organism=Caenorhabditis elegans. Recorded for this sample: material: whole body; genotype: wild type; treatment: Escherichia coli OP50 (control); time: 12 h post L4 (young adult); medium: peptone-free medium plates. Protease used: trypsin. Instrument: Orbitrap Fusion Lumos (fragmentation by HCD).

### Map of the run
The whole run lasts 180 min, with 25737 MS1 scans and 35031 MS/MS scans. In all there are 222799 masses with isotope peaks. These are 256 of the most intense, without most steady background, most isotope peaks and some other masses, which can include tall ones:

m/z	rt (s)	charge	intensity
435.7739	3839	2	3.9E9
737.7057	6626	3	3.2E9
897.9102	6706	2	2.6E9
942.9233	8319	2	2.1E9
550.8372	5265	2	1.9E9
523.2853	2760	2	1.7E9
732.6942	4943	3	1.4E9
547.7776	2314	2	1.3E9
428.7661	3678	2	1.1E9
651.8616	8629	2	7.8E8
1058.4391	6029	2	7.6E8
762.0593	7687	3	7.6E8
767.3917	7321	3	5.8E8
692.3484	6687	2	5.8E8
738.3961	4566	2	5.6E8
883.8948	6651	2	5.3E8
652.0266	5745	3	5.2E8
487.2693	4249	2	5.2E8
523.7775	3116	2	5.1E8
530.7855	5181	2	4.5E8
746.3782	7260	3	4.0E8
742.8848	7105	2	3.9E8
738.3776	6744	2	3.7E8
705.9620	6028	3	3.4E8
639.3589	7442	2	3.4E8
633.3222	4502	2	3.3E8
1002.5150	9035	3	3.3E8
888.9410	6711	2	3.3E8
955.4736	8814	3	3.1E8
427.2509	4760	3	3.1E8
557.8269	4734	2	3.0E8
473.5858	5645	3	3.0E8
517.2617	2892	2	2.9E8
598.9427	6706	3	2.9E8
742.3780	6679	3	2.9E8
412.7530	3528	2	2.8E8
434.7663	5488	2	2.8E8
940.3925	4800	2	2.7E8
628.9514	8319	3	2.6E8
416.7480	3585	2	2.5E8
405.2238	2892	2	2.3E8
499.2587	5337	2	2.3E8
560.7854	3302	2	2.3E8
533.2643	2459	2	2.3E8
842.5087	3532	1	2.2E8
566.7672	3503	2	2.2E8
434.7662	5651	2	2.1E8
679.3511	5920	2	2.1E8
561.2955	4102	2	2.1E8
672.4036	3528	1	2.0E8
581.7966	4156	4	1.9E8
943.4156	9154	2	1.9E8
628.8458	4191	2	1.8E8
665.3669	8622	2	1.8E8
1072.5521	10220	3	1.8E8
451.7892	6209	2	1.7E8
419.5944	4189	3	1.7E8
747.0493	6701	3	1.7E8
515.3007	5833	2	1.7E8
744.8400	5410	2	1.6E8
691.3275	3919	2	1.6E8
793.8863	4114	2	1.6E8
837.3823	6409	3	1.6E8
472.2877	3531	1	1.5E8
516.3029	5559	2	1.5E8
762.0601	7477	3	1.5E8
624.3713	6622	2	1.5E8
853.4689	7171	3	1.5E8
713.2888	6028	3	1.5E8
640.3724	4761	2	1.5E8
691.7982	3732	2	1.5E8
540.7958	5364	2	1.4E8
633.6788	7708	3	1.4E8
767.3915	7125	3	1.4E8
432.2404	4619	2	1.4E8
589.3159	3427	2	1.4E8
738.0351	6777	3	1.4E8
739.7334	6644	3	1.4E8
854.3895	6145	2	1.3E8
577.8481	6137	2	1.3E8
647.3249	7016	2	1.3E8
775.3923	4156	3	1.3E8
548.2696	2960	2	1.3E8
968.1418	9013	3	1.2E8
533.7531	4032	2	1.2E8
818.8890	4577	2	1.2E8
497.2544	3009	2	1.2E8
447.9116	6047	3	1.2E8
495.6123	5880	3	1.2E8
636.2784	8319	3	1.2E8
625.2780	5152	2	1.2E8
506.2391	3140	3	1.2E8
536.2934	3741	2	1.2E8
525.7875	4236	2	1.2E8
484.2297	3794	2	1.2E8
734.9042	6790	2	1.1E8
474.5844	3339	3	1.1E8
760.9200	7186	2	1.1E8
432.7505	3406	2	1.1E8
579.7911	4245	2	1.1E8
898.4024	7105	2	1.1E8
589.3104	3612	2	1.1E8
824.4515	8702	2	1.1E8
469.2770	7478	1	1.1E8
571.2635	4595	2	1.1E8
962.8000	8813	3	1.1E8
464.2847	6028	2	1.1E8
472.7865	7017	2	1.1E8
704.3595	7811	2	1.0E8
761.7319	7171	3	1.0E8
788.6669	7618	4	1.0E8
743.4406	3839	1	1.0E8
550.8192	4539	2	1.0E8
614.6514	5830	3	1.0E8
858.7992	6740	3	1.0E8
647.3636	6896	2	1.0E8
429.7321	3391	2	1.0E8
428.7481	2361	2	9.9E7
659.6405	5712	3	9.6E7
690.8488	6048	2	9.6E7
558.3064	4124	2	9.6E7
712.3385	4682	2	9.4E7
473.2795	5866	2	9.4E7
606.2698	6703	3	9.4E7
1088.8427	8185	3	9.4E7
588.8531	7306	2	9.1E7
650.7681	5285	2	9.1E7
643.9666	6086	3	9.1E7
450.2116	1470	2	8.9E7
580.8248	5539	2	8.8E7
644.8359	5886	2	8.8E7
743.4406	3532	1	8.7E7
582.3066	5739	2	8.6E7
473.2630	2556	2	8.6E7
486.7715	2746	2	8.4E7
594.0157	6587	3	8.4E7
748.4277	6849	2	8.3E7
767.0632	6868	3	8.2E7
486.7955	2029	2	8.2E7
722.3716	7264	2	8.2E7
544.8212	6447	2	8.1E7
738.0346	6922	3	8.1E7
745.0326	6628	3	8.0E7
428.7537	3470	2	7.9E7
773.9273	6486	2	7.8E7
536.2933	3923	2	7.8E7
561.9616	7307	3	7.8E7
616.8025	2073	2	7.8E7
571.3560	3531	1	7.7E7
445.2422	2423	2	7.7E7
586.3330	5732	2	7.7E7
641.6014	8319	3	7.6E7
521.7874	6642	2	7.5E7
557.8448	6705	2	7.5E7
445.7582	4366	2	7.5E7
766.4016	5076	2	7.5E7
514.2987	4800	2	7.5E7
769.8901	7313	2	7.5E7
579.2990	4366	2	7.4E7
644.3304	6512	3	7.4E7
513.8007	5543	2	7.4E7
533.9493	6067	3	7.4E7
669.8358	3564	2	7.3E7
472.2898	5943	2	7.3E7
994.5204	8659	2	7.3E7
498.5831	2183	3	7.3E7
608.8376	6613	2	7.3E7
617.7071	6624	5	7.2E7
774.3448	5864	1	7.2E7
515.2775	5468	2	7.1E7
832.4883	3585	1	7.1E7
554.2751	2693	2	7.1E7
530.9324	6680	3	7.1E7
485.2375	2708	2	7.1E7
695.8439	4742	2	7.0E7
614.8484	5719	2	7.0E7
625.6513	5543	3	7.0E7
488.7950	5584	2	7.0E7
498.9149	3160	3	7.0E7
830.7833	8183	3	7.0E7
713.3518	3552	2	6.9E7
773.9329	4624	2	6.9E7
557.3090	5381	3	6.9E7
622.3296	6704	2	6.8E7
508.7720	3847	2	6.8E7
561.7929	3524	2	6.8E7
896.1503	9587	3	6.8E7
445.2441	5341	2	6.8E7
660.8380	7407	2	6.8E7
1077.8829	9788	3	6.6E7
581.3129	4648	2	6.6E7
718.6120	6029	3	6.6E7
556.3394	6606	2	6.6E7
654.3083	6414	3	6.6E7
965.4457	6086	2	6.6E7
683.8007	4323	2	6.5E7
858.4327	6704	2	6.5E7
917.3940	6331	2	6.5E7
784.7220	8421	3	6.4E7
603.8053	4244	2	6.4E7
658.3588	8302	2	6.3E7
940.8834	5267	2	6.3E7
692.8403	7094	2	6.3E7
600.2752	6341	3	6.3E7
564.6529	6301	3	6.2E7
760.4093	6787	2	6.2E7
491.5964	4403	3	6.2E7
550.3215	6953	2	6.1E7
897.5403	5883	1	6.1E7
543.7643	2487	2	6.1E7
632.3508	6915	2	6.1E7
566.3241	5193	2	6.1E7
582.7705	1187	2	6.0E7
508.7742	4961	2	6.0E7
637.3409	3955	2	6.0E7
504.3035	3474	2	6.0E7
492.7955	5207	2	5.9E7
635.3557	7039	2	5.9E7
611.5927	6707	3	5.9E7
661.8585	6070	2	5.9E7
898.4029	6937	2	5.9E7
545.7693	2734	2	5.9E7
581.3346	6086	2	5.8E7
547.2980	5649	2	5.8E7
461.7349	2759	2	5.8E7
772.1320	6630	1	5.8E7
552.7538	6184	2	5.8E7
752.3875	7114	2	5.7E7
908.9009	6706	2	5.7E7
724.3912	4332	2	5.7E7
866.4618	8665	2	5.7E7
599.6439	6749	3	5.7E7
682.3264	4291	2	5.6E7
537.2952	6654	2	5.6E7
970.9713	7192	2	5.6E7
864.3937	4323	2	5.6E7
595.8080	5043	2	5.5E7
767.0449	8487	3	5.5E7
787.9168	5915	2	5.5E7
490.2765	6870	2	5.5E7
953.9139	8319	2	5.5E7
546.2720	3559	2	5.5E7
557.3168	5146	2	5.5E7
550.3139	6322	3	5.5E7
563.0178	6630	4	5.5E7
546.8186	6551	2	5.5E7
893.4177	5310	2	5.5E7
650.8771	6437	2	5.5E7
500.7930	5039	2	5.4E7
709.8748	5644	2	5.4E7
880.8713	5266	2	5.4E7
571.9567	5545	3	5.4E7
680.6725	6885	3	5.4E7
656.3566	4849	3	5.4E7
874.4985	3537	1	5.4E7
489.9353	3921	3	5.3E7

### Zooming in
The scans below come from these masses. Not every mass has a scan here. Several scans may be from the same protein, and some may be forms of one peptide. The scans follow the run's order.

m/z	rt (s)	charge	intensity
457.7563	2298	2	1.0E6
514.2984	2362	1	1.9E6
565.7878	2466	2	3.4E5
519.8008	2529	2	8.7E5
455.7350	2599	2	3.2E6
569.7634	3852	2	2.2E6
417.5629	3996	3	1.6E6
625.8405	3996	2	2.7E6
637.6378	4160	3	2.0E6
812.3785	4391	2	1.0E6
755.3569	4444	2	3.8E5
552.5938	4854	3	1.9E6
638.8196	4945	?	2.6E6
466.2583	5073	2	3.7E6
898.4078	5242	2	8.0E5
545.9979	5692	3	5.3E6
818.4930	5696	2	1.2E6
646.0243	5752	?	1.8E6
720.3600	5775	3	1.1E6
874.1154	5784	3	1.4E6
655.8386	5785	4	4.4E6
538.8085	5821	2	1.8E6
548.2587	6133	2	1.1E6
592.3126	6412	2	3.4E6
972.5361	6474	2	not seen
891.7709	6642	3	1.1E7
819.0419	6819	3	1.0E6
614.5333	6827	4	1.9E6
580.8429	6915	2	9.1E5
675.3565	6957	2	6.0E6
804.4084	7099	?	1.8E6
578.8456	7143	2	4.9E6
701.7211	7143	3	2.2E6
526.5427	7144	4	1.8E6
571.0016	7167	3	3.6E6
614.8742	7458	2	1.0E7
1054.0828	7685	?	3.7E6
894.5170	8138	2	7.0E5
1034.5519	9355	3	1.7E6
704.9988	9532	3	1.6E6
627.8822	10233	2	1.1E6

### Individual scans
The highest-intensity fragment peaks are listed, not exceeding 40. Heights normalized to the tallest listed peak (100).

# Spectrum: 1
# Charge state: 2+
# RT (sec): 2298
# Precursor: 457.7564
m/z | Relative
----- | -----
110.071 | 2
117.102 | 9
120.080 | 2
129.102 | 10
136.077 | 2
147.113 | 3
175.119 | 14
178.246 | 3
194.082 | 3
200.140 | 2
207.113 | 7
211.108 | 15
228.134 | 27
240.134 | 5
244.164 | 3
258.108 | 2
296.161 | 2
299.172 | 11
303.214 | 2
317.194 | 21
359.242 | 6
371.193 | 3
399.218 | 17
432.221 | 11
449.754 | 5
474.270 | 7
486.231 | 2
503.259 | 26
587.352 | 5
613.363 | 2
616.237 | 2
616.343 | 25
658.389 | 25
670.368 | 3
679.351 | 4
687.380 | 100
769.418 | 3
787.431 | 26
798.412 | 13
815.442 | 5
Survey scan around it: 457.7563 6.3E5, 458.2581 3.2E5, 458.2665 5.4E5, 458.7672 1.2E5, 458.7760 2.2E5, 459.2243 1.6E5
Rank 1: VQAAQEIR [0.95]
Source protein: G_PROTEIN_RECEP_F1_2 domain-containing protein (CELE_D1079.1, A0A5E4LWC2)
Assigned peaks:
175.119	y1
616.343	y5
687.380	y6
815.442	y7
228.134	b2
299.172	b3
798.412	y7-NH3
399.218	y7-H2O^2
211.108	b2-NH3
200.140	a2
258.108	int QE
371.193	int QEI

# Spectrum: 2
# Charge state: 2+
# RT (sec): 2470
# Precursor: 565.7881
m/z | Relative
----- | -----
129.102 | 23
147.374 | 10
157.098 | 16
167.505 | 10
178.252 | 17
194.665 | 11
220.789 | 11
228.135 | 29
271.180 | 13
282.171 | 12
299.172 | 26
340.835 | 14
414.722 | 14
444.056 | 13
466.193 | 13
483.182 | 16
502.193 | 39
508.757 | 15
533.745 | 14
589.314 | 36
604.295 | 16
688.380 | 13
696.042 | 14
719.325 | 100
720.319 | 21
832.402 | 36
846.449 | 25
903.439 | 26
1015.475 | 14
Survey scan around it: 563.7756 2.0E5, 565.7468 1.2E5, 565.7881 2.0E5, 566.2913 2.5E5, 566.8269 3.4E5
Rank 1: VGAAIN[Deamidated]GTDSPK [0.90]
Source protein: Heterogeneous nuclear ribonucleoprotein K homolog (hrpk-1, P91277)
Assigned peaks:
604.295	y6
719.325	y7
832.402	y8
903.439	y9
157.098	b2
228.135	b3
299.172	b4
129.102	a2
271.180	a4

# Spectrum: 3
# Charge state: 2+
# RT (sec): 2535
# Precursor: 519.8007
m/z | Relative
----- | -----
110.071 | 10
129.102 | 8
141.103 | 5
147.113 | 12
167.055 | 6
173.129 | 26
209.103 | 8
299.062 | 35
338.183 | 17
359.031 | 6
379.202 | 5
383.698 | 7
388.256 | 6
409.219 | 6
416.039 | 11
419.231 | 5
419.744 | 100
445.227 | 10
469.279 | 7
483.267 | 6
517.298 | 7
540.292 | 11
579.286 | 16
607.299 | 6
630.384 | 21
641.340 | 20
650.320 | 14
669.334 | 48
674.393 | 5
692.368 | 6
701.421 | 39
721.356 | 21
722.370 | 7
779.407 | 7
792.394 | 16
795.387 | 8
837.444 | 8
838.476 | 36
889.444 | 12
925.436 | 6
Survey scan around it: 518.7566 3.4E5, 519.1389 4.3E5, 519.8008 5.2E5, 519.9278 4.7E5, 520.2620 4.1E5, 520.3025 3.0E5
Rank 1: TVHALEAGIK [0.99]
Source protein: Triosephosphate isomerase (tpi-1, Q10657)
Assigned peaks:
147.113	y1
388.256	y4
517.298	y5
630.384	y6
701.421	y7
838.476	y8
419.744	y8^2
469.279	y9^2
338.183	b3
409.219	b4
779.407	b8
129.102	y1-H2O
173.129	a2
209.103	int HA
110.071	immonium H

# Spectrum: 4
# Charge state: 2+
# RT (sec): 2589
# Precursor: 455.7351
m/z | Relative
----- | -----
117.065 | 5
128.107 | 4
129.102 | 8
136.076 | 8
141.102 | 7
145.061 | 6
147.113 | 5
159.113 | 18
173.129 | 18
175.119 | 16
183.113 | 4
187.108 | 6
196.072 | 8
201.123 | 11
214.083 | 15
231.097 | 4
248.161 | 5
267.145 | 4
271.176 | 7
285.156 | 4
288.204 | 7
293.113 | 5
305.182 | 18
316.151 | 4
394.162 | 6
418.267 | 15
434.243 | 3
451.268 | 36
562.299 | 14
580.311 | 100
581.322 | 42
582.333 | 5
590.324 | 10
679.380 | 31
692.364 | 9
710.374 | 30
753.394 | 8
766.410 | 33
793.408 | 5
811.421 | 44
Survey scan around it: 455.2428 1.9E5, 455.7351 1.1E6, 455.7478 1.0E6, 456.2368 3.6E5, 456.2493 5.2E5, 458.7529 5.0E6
Rank 1: GSSVEYIR [0.99]
Source protein: Glutathione reductase, mitochondrial (gsr-1, Q93379)
Assigned peaks:
175.119	y1
288.204	y2
451.268	y3
580.311	y4
679.380	y5
766.410	y6
145.061	b2
271.176	y2-NH3
434.243	y3-NH3
562.299	y4-H2O
214.083	b3-H2O
117.065	a2
159.113	int SV-CO
187.108	int SV
293.113	int EY
316.151	int SVE
136.076	immonium Y
Probably mixed in: VTEYLGTK (2+, m/z 455.75): y1 147.113, b2 201.123, y2 248.161, y3 305.182, y4 418.267, y6 710.374, y7 811.421

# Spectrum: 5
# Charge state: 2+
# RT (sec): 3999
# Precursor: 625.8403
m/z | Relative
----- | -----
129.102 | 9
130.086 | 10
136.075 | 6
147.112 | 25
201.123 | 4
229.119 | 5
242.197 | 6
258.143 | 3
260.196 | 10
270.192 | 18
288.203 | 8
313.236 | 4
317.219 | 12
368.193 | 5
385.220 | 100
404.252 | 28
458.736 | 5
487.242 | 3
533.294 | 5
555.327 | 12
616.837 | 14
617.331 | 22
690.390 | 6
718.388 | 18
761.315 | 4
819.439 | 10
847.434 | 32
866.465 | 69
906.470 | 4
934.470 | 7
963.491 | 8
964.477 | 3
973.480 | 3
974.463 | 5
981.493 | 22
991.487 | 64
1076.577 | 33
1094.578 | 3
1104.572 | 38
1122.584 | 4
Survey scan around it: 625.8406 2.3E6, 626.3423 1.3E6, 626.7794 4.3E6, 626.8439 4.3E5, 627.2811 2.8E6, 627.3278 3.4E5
Rank 1: RLN[Deamidated]GLYESGLK [0.99]
Source protein: Glutathione reductase, mitochondrial (gsr-1, Q93379)
Assigned peaks:
147.112	y1
260.196	y2
317.219	y3
404.252	y4
533.294	y5
866.465	y8
981.493	y9
1094.578	y10
270.192	b2
385.220	b3
555.327	b5
718.388	b6
847.434	b7
934.470	b8
991.487	b9
1104.572	b10
129.102	y1-H2O
130.086	y1-NH3
258.143	y5-H2O^2
368.193	b3-NH3
458.736	b8-H2O^2
973.480	b9-H2O
974.463	b9-NH3
487.242	b9-H2O^2
242.197	a2
819.439	a7
906.470	a8
963.491	a9
1076.577	a10
616.837	parent-H2O^2
617.331	parent-NH3^2
201.123	int LN[Deamidated]-CO
229.119	int LN[Deamidated]
136.075	immonium Y

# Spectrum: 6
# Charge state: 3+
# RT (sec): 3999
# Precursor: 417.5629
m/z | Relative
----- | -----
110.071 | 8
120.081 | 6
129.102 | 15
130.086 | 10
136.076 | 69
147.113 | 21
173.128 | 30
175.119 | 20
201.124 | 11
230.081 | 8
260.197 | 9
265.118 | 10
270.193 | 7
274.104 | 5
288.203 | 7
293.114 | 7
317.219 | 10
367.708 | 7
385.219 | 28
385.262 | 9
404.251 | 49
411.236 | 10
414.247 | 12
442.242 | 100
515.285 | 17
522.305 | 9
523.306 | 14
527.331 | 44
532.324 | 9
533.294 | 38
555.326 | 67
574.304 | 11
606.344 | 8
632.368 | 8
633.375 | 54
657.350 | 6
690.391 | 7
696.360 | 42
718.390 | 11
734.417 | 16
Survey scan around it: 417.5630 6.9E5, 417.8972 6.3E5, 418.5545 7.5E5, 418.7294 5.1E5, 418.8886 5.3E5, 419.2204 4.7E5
The same neutral mass as scan 5, in a different charge state and at about the same time. Shared peaks include that scan's b3, b5, b6, y1, y2, y3, y4 and y5.
Rank 1: RLN[Deamidated]GLYESGLK [0.99]
Source protein: Glutathione reductase, mitochondrial (gsr-1, Q93379)
Assigned peaks:
147.113	y1
260.197	y2
317.219	y3
404.251	y4
533.294	y5
696.360	y6
270.193	b2
385.219	b3
442.242	b4
555.326	b5
718.390	b6
129.102	y1-H2O
130.086	y1-NH3
515.285	y5-H2O
414.247	a4
527.331	a5
690.391	a6
265.118	int YE-CO
274.104	int ESG
293.114	int YE
136.076	immonium Y

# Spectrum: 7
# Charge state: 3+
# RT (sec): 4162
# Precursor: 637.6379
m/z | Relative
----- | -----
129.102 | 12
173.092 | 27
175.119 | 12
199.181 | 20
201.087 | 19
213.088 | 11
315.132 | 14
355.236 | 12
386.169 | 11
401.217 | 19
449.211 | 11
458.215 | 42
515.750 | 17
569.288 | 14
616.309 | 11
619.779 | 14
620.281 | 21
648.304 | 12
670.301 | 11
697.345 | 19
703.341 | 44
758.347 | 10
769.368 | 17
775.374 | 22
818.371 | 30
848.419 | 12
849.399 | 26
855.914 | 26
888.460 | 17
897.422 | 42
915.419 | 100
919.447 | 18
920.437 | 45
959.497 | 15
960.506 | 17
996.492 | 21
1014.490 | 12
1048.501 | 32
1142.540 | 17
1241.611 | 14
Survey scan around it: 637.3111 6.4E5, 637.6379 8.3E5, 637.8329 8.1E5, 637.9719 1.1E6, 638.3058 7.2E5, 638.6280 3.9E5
Rank 1: AEFNAHVQVPDSNTPER [0.99]
Source protein: Heterogeneous nuclear ribonucleoprotein K homolog (hrpk-1, P91277)
Assigned peaks:
175.119	y1
401.217	y3
616.309	y5
703.341	y6
818.371	y7
915.419	y8
458.215	y8^2
1014.490	y9
1142.540	y10
1241.611	y11
855.914	y15^2
920.437	y16^2
201.087	b2
670.301	b6
769.368	b7
897.422	b8
449.211	b8^2
996.492	b9
648.304	b12^2
173.092	a2
213.088	int PD

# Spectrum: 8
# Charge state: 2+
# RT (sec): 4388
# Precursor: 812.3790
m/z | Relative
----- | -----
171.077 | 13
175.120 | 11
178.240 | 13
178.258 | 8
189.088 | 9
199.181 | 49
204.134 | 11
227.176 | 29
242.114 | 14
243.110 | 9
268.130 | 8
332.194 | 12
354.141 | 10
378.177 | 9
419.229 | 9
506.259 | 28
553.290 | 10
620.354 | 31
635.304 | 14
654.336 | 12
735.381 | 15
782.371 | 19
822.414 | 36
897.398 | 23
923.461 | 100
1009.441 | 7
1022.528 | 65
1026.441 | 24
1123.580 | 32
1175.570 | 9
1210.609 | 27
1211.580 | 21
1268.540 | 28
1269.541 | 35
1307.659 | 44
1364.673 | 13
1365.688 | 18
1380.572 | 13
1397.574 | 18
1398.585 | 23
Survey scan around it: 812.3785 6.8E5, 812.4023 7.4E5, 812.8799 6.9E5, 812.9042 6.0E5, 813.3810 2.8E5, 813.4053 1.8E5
Rank 1: LLEC[Carbamidomethyl]GVNMDFSNPK [0.40]; something else [0.60]
Source protein: Sodium-coupled neutral amino acid transporter 9 homolog (F13H10.3, Q19425), if the peptide is right
Assigned peaks:
1268.540	y11
1397.574	y12
227.176	b2
1380.572	b12
654.336	b6-H2O
199.181	a2
1269.541	y11+i
1398.585	y12+i
Probably mixed in: STAGPSTVTSDQAFVR (2+, m/z 812.40): y1 175.120, b2 189.088, y5 620.354, y6 735.381, y7 822.414, y8 923.461, y9 1022.528, y10 1123.580, y11 1210.609, y12 1307.659, y13 1364.673

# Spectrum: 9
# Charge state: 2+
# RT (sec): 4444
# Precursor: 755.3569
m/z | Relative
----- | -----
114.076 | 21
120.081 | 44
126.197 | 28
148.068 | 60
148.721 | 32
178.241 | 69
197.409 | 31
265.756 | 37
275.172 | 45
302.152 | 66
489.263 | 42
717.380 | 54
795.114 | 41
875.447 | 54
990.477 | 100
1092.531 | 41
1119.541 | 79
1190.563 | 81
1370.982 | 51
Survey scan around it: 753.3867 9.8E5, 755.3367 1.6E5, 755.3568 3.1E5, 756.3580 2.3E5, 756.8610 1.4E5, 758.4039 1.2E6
Rank 1: ATFAEDGTVEVN[Deamidated]GAK [0.90]
Source protein: Glutathione reductase, mitochondrial (gsr-1, Q93379)
Assigned peaks:
275.172	y3
489.263	y5
717.380	y7
875.447	y9
990.477	y10
1190.563	y12
302.152	b3-H2O
120.081	immonium F

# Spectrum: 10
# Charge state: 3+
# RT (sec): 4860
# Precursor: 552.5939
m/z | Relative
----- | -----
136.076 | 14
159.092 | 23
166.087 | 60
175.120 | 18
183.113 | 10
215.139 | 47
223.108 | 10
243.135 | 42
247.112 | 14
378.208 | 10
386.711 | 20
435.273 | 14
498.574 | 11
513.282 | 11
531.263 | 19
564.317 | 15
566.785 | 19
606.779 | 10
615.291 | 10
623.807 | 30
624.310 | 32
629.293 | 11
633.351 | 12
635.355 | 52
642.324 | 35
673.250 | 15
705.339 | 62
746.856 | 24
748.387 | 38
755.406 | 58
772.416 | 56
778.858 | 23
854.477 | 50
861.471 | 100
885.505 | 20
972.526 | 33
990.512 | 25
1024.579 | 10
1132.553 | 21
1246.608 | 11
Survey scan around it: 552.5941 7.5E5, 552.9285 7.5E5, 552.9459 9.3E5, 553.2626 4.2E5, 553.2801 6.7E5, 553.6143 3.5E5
Rank 1: VM[Oxidation]YNC[Carbamidomethyl]SLHAEFIR [0.99]
Source protein: Glutathione reductase, mitochondrial (gsr-1, Q93379)
Assigned peaks:
175.120	y1
435.273	y3
564.317	y4
635.355	y5
772.416	y6
386.711	y6^2
885.505	y7
972.526	y8
1132.553	y9
566.785	y9^2
1246.608	y10
623.807	y10^2
705.339	y11^2
778.858	y12^2
247.112	b2
615.291	y10-NH3^2
746.856	y12-CH4SO^2
183.113	b2-CH4SO
531.263	parent-CH4SO^3
136.076	immonium Y
624.310	y10^2+i

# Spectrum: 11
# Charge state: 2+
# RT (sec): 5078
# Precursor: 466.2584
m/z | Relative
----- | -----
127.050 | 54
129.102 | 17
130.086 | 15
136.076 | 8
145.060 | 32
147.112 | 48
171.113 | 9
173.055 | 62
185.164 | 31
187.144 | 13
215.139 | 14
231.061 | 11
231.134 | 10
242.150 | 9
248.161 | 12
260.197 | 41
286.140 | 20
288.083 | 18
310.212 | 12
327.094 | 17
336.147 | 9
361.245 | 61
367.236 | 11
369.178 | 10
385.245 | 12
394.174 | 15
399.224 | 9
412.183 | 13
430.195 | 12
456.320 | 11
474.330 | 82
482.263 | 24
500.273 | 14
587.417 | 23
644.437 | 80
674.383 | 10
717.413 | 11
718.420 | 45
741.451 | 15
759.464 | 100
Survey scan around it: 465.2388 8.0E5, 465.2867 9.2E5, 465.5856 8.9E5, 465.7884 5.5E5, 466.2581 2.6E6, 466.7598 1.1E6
Rank 1: GDDGLLTIK [0.99]
Source protein: Glutathione reductase, mitochondrial (gsr-1, Q93379)
Assigned peaks:
147.112	y1
260.197	y2
361.245	y3
474.330	y4
587.417	y5
644.437	y6
759.464	y7
173.055	b2
288.083	b3
129.102	y1-H2O
130.086	y1-NH3
456.320	y4-H2O
741.451	y7-H2O
327.094	b4-H2O
145.060	a2
171.113	int GL
187.144	int LT-CO
215.139	int LT
231.061	int DD
286.140	int DGL
385.245	int GLLT
399.224	int DGLL

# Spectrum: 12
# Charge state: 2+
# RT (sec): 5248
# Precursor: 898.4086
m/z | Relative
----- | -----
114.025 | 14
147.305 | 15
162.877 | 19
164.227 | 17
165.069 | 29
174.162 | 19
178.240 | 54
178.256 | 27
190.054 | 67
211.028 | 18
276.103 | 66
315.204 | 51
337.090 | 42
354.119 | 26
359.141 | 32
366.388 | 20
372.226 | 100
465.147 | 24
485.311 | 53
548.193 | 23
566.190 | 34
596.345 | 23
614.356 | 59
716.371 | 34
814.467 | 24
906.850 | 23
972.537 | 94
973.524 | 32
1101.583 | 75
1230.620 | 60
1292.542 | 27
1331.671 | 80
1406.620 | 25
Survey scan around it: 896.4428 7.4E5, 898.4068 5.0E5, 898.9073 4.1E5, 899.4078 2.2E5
Rank 1: [Acetyl]-M[Oxidation]M[Oxidation]QTEEGTTVELGPAK [0.99]
Source protein: MARVEL domain-containing protein (CELE_K09G1.1, Q9XVL1)
Assigned peaks:
315.204	y3
372.226	y4
485.311	y5
614.356	y6
814.467	y8
972.537	y10
1101.583	y11
1230.620	y12
1331.671	y13
190.054	b1
337.090	b2
465.147	b3
566.190	b4
596.345	y6-H2O
548.193	b4-H2O
276.103	int M[Oxidation]Q

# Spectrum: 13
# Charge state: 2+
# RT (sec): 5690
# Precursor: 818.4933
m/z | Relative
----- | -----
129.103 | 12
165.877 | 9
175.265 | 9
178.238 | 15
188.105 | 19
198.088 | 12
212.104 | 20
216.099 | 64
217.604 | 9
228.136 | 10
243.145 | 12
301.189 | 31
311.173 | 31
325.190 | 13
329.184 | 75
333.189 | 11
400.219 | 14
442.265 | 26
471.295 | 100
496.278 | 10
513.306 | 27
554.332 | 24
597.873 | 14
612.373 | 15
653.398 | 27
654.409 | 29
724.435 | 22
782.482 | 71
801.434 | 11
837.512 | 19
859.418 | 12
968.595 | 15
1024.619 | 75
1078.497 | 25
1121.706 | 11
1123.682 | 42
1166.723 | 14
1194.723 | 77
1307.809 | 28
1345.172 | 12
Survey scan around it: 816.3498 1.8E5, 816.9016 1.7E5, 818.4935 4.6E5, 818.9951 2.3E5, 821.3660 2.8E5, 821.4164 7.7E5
Rank 1: NTLIAVGGKPTIPNIK [0.90]
Source protein: Glutathione reductase, mitochondrial (gsr-1, Q93379)
Assigned peaks:
471.295	y4
782.482	y7
1024.619	y10
1123.682	y11
1194.723	y12
597.873	y12^2
1307.809	y13
654.409	y13^2
216.099	b2
329.184	b3
442.265	b4
513.306	b5
612.373	b6
129.103	y1-H2O
198.088	b2-H2O
311.173	b3-H2O
496.278	b5-NH3
188.105	a2
301.189	a3
212.104	int PN
228.136	int NI
243.145	int GGK
325.190	int IPN

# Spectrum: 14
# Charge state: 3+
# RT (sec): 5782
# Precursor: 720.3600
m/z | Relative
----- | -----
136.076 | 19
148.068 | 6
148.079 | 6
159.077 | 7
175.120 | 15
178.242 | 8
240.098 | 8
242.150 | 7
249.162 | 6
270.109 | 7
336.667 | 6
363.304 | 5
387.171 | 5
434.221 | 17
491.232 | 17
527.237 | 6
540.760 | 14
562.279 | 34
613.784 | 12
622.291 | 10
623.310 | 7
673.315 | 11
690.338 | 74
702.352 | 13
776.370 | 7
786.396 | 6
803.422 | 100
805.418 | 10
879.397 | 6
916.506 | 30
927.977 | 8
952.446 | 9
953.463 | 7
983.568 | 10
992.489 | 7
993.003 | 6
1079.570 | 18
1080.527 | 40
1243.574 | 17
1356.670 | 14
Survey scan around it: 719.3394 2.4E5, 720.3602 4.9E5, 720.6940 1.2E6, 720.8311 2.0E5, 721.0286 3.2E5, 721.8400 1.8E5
Rank 1: GTEQQIHSAQYLLQQC[Carbamidomethyl]VR [0.99]
Source protein: Heterogeneous nuclear ribonucleoprotein K homolog (hrpk-1, P91277)
Assigned peaks:
175.120	y1
434.221	y3
562.279	y4
690.338	y5
803.422	y6
916.506	y7
1079.570	y8
159.077	b2
952.446	b9
540.760	b10^2
1243.574	b11
622.291	b11^2
1356.670	b12
673.315	y5-NH3
786.396	y6-NH3
927.977	y15-NH3^2
992.489	y16-NH3^2
270.109	b3-H2O
776.370	b7-H2O
613.784	b11-NH3^2
242.150	int QI
136.076	immonium Y

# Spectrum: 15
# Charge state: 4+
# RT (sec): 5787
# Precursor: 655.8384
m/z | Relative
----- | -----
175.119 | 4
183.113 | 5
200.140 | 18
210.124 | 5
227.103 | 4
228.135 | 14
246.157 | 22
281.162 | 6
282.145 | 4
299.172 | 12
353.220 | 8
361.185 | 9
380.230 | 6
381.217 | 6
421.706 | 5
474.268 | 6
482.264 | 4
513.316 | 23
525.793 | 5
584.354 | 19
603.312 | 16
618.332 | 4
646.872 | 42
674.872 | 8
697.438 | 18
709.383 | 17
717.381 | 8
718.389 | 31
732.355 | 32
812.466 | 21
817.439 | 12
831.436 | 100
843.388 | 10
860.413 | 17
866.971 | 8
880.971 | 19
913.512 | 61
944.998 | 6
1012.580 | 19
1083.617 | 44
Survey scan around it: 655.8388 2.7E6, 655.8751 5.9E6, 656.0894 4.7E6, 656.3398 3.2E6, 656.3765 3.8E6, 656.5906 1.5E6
Rank 1: LDSLRPRPDNALSPEVQEEIDAR [0.99]
Source protein: Cytochrome c oxidase polypeptide VIIc (CELE_F29B9.11, Q9GYI1)
Assigned peaks:
175.119	y1
246.157	y2
361.185	y3
474.268	y4
603.312	y5
732.355	y6
860.413	y7
525.793	b9^2
618.332	b11^2
674.872	b12^2
718.389	b13^2
831.436	b15^2
880.971	b16^2
944.998	b17^2
421.706	y7-H2O^2
709.383	b13-H2O^2
200.140	int VQ-CO
227.103	int PE
228.135	int VQ
299.172	int NAL

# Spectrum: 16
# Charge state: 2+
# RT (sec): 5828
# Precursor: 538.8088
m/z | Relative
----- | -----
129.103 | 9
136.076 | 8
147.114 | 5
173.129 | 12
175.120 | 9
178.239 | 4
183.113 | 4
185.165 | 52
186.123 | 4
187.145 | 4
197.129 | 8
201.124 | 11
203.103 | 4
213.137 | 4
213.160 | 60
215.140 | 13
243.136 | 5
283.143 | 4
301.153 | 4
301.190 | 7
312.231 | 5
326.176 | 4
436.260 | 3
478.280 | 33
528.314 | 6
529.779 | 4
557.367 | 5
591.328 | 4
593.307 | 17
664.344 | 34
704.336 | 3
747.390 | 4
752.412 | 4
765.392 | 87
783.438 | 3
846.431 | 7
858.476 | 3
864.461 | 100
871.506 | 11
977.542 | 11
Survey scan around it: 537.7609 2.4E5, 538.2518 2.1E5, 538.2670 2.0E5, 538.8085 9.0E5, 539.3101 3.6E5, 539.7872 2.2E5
Rank 1: VLVTADGVFR [0.99]
Source protein: Acetyl-coenzyme A synthetase (acs-19, Q18496)
Assigned peaks:
175.120	y1
478.280	y4
593.307	y5
664.344	y6
765.392	y7
864.461	y8
977.542	y9
213.160	b2
312.231	b3
185.165	a2
173.129	int VT-CO
183.113	int VT-H2O
201.124	int VT

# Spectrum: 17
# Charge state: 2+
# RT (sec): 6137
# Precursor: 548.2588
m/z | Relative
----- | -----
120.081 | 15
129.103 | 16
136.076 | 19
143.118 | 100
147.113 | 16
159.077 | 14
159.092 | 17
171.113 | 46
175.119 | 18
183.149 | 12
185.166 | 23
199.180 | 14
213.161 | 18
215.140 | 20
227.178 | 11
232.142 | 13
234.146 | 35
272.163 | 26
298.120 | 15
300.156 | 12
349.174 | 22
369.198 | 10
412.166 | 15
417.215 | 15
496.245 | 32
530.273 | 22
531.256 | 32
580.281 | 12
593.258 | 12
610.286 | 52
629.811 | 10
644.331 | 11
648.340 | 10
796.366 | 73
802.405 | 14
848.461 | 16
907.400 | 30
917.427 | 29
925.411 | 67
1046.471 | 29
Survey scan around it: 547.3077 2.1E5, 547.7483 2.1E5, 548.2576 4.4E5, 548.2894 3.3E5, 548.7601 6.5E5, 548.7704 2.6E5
Rank 1: GLEWNFDSK [0.99]
Source protein: Acetyl-coenzyme A synthetase (acs-19, Q18496)
Assigned peaks:
147.113	y1
234.146	y2
349.174	y3
496.245	y4
610.286	y5
796.366	y6
925.411	y7
171.113	b2
300.156	b3
129.103	y1-H2O
593.258	y5-NH3
907.400	y7-H2O
143.118	a2
272.163	a3
120.081	immonium F
159.092	immonium W

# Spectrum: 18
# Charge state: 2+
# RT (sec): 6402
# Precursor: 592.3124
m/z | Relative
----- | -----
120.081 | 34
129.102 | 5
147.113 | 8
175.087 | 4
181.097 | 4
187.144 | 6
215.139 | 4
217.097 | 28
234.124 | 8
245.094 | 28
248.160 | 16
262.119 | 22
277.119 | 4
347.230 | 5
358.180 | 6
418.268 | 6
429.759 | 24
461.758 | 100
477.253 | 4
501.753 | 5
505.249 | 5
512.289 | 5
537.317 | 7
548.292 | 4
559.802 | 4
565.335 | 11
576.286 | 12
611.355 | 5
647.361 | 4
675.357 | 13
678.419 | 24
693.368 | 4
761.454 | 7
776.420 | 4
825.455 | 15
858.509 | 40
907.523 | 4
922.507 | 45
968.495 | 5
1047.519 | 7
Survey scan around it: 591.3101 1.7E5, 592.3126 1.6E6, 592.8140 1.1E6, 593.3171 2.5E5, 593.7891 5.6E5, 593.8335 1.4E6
Rank 1: FNPM[Oxidation]LFAVTK [0.99]
Source protein: Glutathione reductase, mitochondrial (gsr-1, Q93379)
Assigned peaks:
147.113	y1
248.160	y2
347.230	y3
418.268	y4
565.335	y5
678.419	y6
825.455	y7
922.507	y8
461.758	y8^2
262.119	b2
129.102	y1-H2O
761.454	y7-CH4SO
858.509	y8-CH4SO
429.759	y8-CH4SO^2
245.094	b2-NH3
234.124	a2
358.180	int PM[Oxidation]L
505.249	int PM[Oxidation]LF
576.286	int PM[Oxidation]LFA
675.357	int PM[Oxidation]LFAV
120.081	immonium F

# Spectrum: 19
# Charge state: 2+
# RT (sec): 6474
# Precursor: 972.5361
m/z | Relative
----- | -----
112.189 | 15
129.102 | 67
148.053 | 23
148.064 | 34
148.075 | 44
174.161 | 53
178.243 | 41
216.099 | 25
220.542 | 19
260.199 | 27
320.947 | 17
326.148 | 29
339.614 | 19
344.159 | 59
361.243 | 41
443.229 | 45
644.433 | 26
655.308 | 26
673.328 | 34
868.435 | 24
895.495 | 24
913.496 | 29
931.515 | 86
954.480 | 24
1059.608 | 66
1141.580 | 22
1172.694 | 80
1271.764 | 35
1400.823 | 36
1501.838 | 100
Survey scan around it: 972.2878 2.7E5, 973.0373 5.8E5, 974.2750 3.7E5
Against scan 11, this peptide measures about 1012.56 Da heavier. The peaks in common include that scan's y2, y3 and y6.
Rank 1: NTQVTEVIKGDDGLLTIK [0.99]
Source protein: Glutathione reductase, mitochondrial (gsr-1, Q93379)
Assigned peaks:
260.199	y2
361.243	y3
644.433	y6
931.515	y9
1059.608	y10
1172.694	y11
1271.764	y12
1400.823	y13
1501.838	y14
216.099	b2
344.159	b3
443.229	b4
673.328	b6
129.102	y1-H2O
913.496	y9-H2O
326.148	b3-H2O
655.308	b6-H2O
868.435	b8-NH3

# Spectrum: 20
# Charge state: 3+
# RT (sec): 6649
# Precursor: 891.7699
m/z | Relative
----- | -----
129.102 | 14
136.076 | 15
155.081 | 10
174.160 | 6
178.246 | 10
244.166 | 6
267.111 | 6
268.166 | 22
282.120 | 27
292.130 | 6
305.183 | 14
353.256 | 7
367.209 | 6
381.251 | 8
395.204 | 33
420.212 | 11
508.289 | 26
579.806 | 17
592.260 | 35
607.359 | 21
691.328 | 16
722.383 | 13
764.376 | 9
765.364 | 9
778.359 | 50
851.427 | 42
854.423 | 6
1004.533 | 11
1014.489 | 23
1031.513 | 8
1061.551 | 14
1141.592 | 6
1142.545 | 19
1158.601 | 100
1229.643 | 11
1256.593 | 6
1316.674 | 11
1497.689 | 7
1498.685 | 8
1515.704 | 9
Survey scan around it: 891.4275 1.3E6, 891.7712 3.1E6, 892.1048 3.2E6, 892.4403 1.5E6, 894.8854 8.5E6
Rank 1: SGHIIVDEYQNTSAPGILSVGDDTGK [0.99]
Source protein: Glutathione reductase, mitochondrial (gsr-1, Q93379)
Assigned peaks:
305.183	y3
420.212	y4
592.260	y6
691.328	y7
778.359	y8
1004.533	y10
1061.551	y11
1158.601	y12
579.806	y12^2
1229.643	y13
1316.674	y14
282.120	b3
395.204	b4
508.289	b5
607.359	b6
722.383	b7
851.427	b8
1014.489	b9
1142.545	b10
1256.593	b11
1515.704	b14
129.102	y1-H2O
1497.689	b14-H2O
1498.685	b14-NH3
367.209	a4
155.081	int PG
268.166	int PGI
292.130	int YQ
381.251	int PGIL
136.076	immonium Y

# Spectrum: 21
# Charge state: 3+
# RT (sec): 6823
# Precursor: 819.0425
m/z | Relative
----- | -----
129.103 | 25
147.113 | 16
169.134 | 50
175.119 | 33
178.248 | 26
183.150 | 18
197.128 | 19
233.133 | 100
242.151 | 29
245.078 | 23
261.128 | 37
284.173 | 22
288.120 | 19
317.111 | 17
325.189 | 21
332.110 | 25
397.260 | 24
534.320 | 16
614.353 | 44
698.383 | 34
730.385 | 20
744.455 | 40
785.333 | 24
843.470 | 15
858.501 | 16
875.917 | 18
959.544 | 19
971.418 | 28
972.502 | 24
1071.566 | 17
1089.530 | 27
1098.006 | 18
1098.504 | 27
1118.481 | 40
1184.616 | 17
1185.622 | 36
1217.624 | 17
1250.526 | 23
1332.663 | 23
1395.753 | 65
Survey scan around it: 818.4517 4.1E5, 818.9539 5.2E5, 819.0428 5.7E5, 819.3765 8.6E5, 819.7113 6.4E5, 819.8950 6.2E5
Rank 1: M[Oxidation]LSDELTADMDEETNPLHLHK [0.99]
Source protein: Glutathione reductase, mitochondrial (gsr-1, Q93379)
Assigned peaks:
147.113	y1
284.173	y2
397.260	y3
534.320	y4
744.455	y6
858.501	y7
959.544	y8
1217.624	y10
1332.663	y11
875.917	y15^2
1098.006	y19^2
261.128	b2
129.103	y1-H2O
1071.566	y9-NH3
197.128	b2-CH4SO
233.133	a2
288.120	int TAD
325.189	int NPL
332.110	int SDE
1098.504	y19^2+i

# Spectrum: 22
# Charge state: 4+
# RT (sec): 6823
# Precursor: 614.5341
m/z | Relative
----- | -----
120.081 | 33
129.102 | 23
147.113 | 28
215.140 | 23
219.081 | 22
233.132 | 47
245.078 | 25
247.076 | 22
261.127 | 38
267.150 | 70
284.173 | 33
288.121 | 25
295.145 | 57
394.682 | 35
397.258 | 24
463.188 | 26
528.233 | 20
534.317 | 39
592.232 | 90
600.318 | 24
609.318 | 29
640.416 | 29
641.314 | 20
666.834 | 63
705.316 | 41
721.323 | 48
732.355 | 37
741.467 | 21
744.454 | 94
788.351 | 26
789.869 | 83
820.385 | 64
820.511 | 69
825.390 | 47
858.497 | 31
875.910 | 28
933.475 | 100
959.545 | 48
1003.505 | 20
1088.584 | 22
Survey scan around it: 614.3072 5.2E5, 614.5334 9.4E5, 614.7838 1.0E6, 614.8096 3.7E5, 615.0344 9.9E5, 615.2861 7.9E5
Same neutral mass as scan 21, in a different charge state and at about the same time. The peaks in common include that scan's y1, y2, y3, y4, y6, y7, y8 and y15^2.
Rank 1: M[Oxidation]LSDELTADMDEETNPLHLHK [0.99]
Source protein: Glutathione reductase, mitochondrial (gsr-1, Q93379)
Assigned peaks:
147.113	y1
284.173	y2
397.258	y3
534.317	y4
744.454	y6
858.497	y7
959.545	y8
1088.584	y9
609.318	y10^2
666.834	y11^2
732.355	y12^2
789.869	y13^2
825.390	y14^2
875.910	y15^2
261.127	b2
463.188	b4
592.232	b5
705.316	b6
129.102	y1-H2O
600.318	y10-H2O^2
528.233	b5-CH4SO
641.314	b6-CH4SO
788.351	b7-H2O
233.132	a2
215.140	int LT
219.081	int DM-CO
245.078	int DE
247.076	int DM
288.121	int TAD

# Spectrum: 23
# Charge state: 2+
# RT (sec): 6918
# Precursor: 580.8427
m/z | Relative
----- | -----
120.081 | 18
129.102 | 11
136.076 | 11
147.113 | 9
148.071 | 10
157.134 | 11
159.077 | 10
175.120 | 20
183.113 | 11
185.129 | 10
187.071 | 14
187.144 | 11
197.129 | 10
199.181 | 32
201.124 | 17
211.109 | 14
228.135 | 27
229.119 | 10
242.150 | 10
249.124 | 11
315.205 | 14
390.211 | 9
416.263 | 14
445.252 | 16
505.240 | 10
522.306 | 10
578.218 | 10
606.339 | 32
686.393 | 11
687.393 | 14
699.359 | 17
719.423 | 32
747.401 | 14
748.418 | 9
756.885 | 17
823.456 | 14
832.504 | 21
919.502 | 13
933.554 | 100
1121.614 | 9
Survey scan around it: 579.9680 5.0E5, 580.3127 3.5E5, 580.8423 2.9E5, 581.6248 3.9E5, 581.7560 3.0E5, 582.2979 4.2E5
Rank 1: VQTLIW[Trp->Kynurenin]AIGR [0.90]
Source protein: Glutathione reductase, mitochondrial (gsr-1, Q93379)
Assigned peaks:
175.120	y1
416.263	y4
606.339	y5
719.423	y6
832.504	y7
933.554	y8
228.135	b2
522.306	y9-H2O^2
211.109	b2-NH3
157.134	int AI-CO
185.129	int AI
242.150	int AIG

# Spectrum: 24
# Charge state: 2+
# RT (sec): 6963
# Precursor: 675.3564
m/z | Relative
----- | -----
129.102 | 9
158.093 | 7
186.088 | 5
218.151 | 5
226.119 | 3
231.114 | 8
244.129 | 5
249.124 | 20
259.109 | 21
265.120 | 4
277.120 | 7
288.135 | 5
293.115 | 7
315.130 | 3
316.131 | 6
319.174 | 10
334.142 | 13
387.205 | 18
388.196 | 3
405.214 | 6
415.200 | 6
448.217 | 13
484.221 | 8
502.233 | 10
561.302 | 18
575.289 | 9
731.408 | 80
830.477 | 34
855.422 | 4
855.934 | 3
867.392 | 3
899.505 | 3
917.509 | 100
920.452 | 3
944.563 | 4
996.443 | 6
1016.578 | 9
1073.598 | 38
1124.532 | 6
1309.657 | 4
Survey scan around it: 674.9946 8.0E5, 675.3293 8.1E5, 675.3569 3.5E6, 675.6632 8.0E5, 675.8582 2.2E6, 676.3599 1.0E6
Rank 1: EFGVSVGLIESGR [0.99]
Source protein: Glutathione reductase, mitochondrial (gsr-1, Q93379)
Assigned peaks:
319.174	y3
448.217	y4
561.302	y5
731.408	y7
830.477	y8
917.509	y9
1016.578	y10
1073.598	y11
277.120	b2
334.142	b3
158.093	y1-NH3
899.505	y9-H2O
259.109	b2-H2O
316.131	b3-H2O
415.200	b4-H2O
502.233	b5-H2O
249.124	a2
226.119	int GVS-H2O
244.129	int GVS
Probably mixed in: NAESAIEALKEYEPEMAK (3+, m/z 674.99): b2 186.088, y2 218.151, b3 315.130, y5 575.289, y7 867.392, y8 996.443, y9 1124.532

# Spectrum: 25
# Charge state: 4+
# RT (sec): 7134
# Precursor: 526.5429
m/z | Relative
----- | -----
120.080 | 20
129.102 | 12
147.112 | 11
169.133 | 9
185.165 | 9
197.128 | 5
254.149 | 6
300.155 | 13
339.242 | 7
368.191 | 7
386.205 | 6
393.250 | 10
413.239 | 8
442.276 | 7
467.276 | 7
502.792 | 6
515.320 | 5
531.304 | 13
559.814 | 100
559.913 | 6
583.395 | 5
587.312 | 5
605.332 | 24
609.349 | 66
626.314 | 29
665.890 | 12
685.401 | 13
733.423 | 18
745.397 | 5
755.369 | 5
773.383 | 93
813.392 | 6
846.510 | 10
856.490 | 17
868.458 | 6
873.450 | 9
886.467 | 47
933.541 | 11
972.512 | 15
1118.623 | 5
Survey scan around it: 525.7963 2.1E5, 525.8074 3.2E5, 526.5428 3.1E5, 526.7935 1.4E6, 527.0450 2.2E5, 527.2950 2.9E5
Rank 1: KPDIDGFLVGGASLKPDFVK [0.99]
Source protein: Triosephosphate isomerase (tpi-1, Q10657)
Assigned peaks:
147.112	y1
393.250	y3
197.128	y3^2
605.332	y5
733.423	y6
846.510	y7
933.541	y8
467.276	y8^2
502.792	y9^2
531.304	y10^2
1118.623	y11
559.814	y11^2
609.349	y12^2
665.890	y13^2
626.314	b6
773.383	b7
886.467	b8
129.102	y1-H2O
587.312	y5-H2O
755.369	b7-H2O
868.458	b8-H2O
339.242	int LKP
120.080	immonium F

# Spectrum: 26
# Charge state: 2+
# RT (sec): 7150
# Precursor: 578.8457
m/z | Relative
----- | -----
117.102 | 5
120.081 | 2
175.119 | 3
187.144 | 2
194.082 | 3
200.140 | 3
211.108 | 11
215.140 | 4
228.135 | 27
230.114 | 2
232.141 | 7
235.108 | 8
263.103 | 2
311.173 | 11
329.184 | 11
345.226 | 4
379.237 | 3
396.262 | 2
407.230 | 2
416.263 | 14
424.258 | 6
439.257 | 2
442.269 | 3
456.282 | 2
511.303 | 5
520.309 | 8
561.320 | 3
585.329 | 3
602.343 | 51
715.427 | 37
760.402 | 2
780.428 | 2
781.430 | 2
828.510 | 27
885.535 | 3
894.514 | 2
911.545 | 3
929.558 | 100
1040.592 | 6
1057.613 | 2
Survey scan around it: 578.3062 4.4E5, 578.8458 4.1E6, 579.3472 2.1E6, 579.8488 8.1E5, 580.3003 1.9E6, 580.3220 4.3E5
Against scan 23, this peptide measures about 3.99 Da lighter. The peaks in common include that scan's b2, y1 and y4. Moved by the same mass: scan 23's y5 to 602.343, y6 to 715.427, y7 to 828.510, y8 to 929.558.
Rank 1: VQTLIWAIGR [0.99]
Source protein: Glutathione reductase, mitochondrial (gsr-1, Q93379)
Assigned peaks:
175.119	y1
232.141	y2
345.226	y3
416.263	y4
602.343	y5
715.427	y6
828.510	y7
929.558	y8
1057.613	y9
228.135	b2
329.184	b3
442.269	b4
911.545	y8-H2O
456.282	y8-H2O^2
1040.592	y9-NH3
520.309	y9-H2O^2
211.108	b2-NH3
311.173	b3-H2O
424.258	b4-H2O
200.140	a2
187.144	int TL-CO
215.140	int TL
230.114	int QT

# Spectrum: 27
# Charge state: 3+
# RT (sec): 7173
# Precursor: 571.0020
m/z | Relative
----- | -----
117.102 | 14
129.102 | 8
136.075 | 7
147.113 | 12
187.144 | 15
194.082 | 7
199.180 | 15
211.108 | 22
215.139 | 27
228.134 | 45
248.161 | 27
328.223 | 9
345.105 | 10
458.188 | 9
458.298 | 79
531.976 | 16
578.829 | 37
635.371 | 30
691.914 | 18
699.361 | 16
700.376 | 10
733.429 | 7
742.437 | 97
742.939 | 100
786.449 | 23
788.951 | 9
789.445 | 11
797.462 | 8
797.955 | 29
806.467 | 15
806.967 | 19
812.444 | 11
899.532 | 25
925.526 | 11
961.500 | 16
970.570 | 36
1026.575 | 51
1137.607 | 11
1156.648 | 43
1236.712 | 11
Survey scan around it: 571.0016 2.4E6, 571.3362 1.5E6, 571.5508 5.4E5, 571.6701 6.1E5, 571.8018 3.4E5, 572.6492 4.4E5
Compared with scan 26, this peptide measures about 554.31 Da heavier. Shared peaks include scan 26's b2. Moved by the same mass: scan 26's y2 to 786.449 (y7 here), y3 to 899.532 (y8 here), y4 to 970.570 (y9 here), y5 to 1156.648 (y10 here).
Rank 1: VQTLIWAIGRDPLTK [0.99]
Source protein: Glutathione reductase, mitochondrial (gsr-1, Q93379)
Assigned peaks:
147.113	y1
248.161	y2
458.298	y4
786.449	y7
899.532	y8
970.570	y9
1156.648	y10
578.829	y10^2
635.371	y11^2
691.914	y12^2
742.437	y13^2
806.467	y14^2
228.134	b2
129.102	y1-H2O
733.429	y13-H2O^2
797.462	y14-H2O^2
797.955	y14-NH3^2
211.108	b2-NH3
187.144	int TL-CO
215.139	int TL
328.223	int TLI
742.939	y13^2+i
806.967	y14^2+i

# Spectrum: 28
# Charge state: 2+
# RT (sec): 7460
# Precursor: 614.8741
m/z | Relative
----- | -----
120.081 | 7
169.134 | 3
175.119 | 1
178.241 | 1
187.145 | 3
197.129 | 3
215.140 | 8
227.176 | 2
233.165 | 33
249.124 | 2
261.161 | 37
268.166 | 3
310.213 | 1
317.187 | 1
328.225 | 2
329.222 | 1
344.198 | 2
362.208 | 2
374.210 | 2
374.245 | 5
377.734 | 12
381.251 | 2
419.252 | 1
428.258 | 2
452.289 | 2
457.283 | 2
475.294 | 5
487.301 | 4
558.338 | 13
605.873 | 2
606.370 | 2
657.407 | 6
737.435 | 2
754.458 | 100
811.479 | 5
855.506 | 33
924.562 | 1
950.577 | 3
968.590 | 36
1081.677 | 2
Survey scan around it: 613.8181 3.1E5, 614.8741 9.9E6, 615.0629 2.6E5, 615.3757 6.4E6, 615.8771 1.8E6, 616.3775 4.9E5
Rank 1: FLLTPVAIAAGR [0.99]
Source protein: Glutathione reductase, mitochondrial (gsr-1, Q93379)
Assigned peaks:
175.119	y1
487.301	y5
558.338	y6
657.407	y7
754.458	y8
377.734	y8^2
855.506	y9
428.258	y9^2
968.590	y10
1081.677	y11
261.161	b2
374.245	b3
475.294	b4
737.435	y8-NH3
419.252	y9-H2O^2
950.577	y10-H2O
457.283	b4-H2O
233.165	a2
605.873	parent-H2O^2
169.134	int PV-CO
187.145	int LT-CO
197.129	int PV
215.140	int LT
227.176	int LL
268.166	int PVA
310.213	int LLT-H2O
328.225	int LLT
381.251	int PVAI
452.289	int PVAIA
120.081	immonium F
606.370	parent-H2O^2+i

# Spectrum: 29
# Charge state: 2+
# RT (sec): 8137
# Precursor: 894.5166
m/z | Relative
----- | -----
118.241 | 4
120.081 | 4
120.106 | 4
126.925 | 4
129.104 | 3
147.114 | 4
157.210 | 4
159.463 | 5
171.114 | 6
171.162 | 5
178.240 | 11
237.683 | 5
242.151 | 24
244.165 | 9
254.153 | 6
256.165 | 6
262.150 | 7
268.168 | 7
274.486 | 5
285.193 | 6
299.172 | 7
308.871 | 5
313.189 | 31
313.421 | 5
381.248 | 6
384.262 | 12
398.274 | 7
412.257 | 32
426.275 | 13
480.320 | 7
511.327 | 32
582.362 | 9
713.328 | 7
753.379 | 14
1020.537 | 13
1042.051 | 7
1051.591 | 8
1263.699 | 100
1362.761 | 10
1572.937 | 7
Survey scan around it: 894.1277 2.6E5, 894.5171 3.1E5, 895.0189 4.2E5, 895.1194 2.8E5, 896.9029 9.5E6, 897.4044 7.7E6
Rank 1: IGALAVPDVIQEAPGLPK [0.90]
Source protein: Acetyl-coenzyme A synthetase (acs-19, Q18496)
Assigned peaks:
147.114	y1
244.165	y2
511.327	y5
582.362	y6
1263.699	y12
1362.761	y13
171.114	b2
242.151	b3
426.275	b5
129.104	y1-H2O
398.274	a5
256.165	int ALA
268.168	int AVP
313.189	int GALA

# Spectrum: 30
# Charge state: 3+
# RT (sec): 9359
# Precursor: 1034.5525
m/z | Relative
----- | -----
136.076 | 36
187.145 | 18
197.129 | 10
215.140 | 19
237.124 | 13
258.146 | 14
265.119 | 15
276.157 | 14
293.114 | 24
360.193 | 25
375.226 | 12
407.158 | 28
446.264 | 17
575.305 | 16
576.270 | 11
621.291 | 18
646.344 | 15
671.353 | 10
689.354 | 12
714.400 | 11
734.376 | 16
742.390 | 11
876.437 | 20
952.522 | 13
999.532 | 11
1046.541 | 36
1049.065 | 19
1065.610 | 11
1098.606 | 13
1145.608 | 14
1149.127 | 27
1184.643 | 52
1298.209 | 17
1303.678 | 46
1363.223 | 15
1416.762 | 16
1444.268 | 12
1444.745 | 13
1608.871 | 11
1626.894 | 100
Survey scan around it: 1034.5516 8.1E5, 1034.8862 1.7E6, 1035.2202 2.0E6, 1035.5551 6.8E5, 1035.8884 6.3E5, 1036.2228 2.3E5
Rank 1: LTYENIATVVFSHPLIGTVGLTEAEAVEK [0.99]
Source protein: Glutathione reductase, mitochondrial (gsr-1, Q93379)
Assigned peaks:
276.157	y2
375.226	y3
446.264	y4
575.305	y5
646.344	y6
876.437	y8
1046.541	y10
1145.608	y11
1303.678	y13
1416.762	y14
1626.894	y16
999.532	y19^2
1049.065	y20^2
1098.606	y21^2
1149.127	y22^2
1184.643	y23^2
1298.209	y25^2
1444.268	y27^2
215.140	b2
621.291	b5
734.376	b6
258.146	y2-H2O
197.129	b2-H2O
360.193	b3-H2O
187.145	a2
237.124	int TY-CO
265.119	int TY
293.114	int YE
407.158	int YEN
136.076	immonium Y

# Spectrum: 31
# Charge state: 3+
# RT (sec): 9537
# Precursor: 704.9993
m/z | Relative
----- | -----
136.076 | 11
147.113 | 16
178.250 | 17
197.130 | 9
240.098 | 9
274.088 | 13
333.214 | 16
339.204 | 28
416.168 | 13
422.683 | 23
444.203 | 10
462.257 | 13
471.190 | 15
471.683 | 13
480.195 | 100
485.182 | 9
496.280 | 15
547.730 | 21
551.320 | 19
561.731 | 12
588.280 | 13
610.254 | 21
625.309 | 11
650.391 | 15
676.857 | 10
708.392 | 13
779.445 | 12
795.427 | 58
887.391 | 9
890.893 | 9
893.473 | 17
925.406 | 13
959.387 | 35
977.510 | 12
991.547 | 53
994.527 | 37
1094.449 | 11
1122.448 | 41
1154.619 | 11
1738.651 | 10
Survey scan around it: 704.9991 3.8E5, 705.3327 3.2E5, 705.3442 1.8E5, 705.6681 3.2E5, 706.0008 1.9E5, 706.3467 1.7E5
Rank 1: no confident match

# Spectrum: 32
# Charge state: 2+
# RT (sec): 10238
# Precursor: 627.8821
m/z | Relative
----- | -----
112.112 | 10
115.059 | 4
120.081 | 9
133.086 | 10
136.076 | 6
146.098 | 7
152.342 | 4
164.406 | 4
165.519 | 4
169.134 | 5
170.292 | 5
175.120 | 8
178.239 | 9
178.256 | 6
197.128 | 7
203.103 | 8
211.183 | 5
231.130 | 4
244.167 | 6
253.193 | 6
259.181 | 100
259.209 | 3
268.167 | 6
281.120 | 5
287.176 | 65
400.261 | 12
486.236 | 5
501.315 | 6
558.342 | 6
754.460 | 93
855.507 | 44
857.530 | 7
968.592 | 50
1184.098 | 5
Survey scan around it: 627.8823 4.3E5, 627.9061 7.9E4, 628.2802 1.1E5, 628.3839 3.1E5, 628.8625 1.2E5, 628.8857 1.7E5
Rank 1: [Delta:H(2)C(2)]-FLLTPVAIAAGR [0.35]; something else [0.65]
Source protein: Glutathione reductase, mitochondrial (gsr-1, Q93379), if the peptide is right
Assigned peaks:
175.120	y1
558.342	y6
754.460	y8
855.507	y9
968.592	y10
287.176	b2
400.261	b3
146.098	a1
259.181	a2
169.134	int PV-CO
197.128	int PV
268.167	int PVA
120.081	immonium F

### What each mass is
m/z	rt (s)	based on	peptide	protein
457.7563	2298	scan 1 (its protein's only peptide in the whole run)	VQAAQEIR	G_PROTEIN_RECEP_F1_2 domain-containing protein (A0A5E4LWC2) (rests on one peptide)
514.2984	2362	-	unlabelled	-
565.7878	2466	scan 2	VGAAIN[Deamidated]GTDSPK	hrpk-1
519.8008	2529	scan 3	TVHALEAGIK	tpi-1
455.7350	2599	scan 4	GSSVEYIR	gsr-1
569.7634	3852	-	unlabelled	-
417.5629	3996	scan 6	RLN[Deamidated]GLYESGLK	gsr-1
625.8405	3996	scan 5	RLN[Deamidated]GLYESGLK	gsr-1
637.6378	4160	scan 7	AEFNAHVQVPDSNTPER	hrpk-1
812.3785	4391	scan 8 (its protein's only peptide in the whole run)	LLEC[Carbamidomethyl]GVNMDFSNPK (only a guess)	F13H10.3, if the peptide is right (rests on one peptide)
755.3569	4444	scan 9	ATFAEDGTVEVN[Deamidated]GAK	gsr-1
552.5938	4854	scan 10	VM[Oxidation]YNC[Carbamidomethyl]SLHAEFIR	gsr-1
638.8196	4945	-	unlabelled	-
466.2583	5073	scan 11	GDDGLLTIK	gsr-1
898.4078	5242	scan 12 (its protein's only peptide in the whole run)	[Acetyl]-M[Oxidation]M[Oxidation]QTEEGTTVELGPAK	MARVEL domain-containing protein (Q9XVL1) (rests on one peptide)
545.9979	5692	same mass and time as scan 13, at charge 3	NTLIAVGGKPTIPNIK	gsr-1
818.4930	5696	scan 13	NTLIAVGGKPTIPNIK	gsr-1
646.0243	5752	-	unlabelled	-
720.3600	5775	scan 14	GTEQQIHSAQYLLQQC[Carbamidomethyl]VR	hrpk-1
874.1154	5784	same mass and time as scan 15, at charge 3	LDSLRPRPDNALSPEVQEEIDAR	Cytochrome c oxidase polypeptide VIIc (Q9GYI1)
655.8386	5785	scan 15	LDSLRPRPDNALSPEVQEEIDAR	Cytochrome c oxidase polypeptide VIIc (Q9GYI1)
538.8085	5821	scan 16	VLVTADGVFR	acs-19
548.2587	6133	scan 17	GLEWNFDSK	acs-19
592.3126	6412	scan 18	FNPM[Oxidation]LFAVTK	gsr-1
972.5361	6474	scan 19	NTQVTEVIKGDDGLLTIK	gsr-1
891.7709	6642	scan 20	SGHIIVDEYQNTSAPGILSVGDDTGK	gsr-1
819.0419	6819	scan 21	M[Oxidation]LSDELTADMDEETNPLHLHK	gsr-1
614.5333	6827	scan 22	M[Oxidation]LSDELTADMDEETNPLHLHK	gsr-1
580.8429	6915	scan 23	VQTLIW[Trp->Kynurenin]AIGR	gsr-1
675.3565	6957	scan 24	EFGVSVGLIESGR	gsr-1
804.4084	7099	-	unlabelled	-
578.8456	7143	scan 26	VQTLIWAIGR	gsr-1
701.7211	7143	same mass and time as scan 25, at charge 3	KPDIDGFLVGGASLKPDFVK	tpi-1
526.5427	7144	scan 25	KPDIDGFLVGGASLKPDFVK	tpi-1
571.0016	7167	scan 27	VQTLIWAIGRDPLTK	gsr-1
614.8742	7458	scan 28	FLLTPVAIAAGR	gsr-1
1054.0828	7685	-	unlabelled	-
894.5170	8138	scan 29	IGALAVPDVIQEAPGLPK	acs-19
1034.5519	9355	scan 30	LTYENIATVVFSHPLIGTVGLTEAEAVEK	gsr-1
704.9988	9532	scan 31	unlabelled	-
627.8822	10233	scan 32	[Delta:H(2)C(2)]-FLLTPVAIAAGR (only a guess)	gsr-1, if the peptide is right

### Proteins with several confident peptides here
- Scans 2, 7 and 14: 3 peptides of Heterogeneous nuclear ribonucleoprotein K homolog (hrpk-1, P91277). These scans cover residues 5-16, 77-93 and 367-384 of its 397 residues.
- Scans 3 and 25: 2 peptides of Triosephosphate isomerase (tpi-1, Q10657). These scans cover residues 112-121 and 222-241 of its 247 residues.
- Scans 4, 5, 6, 9, 10, 11, 13, 18, 19, 20, 21, 22, 23, 24, 26, 27, 28 and 30: 15 peptides of Glutathione reductase, mitochondrial (gsr-1, Q93379). These scans cover residues 41-53, 68-80, 109-127, 130-144, 149-164, 224-262, 271-285, 299-336, 351-379 and 392-401 of its 473 residues. Scan 32 may belong here too.
- Scans 16, 17 and 29: 3 peptides of Acetyl-coenzyme A synthetase (acs-19, Q18496). These scans cover residues 71-79, 201-210 and 618-635 of its 680 residues.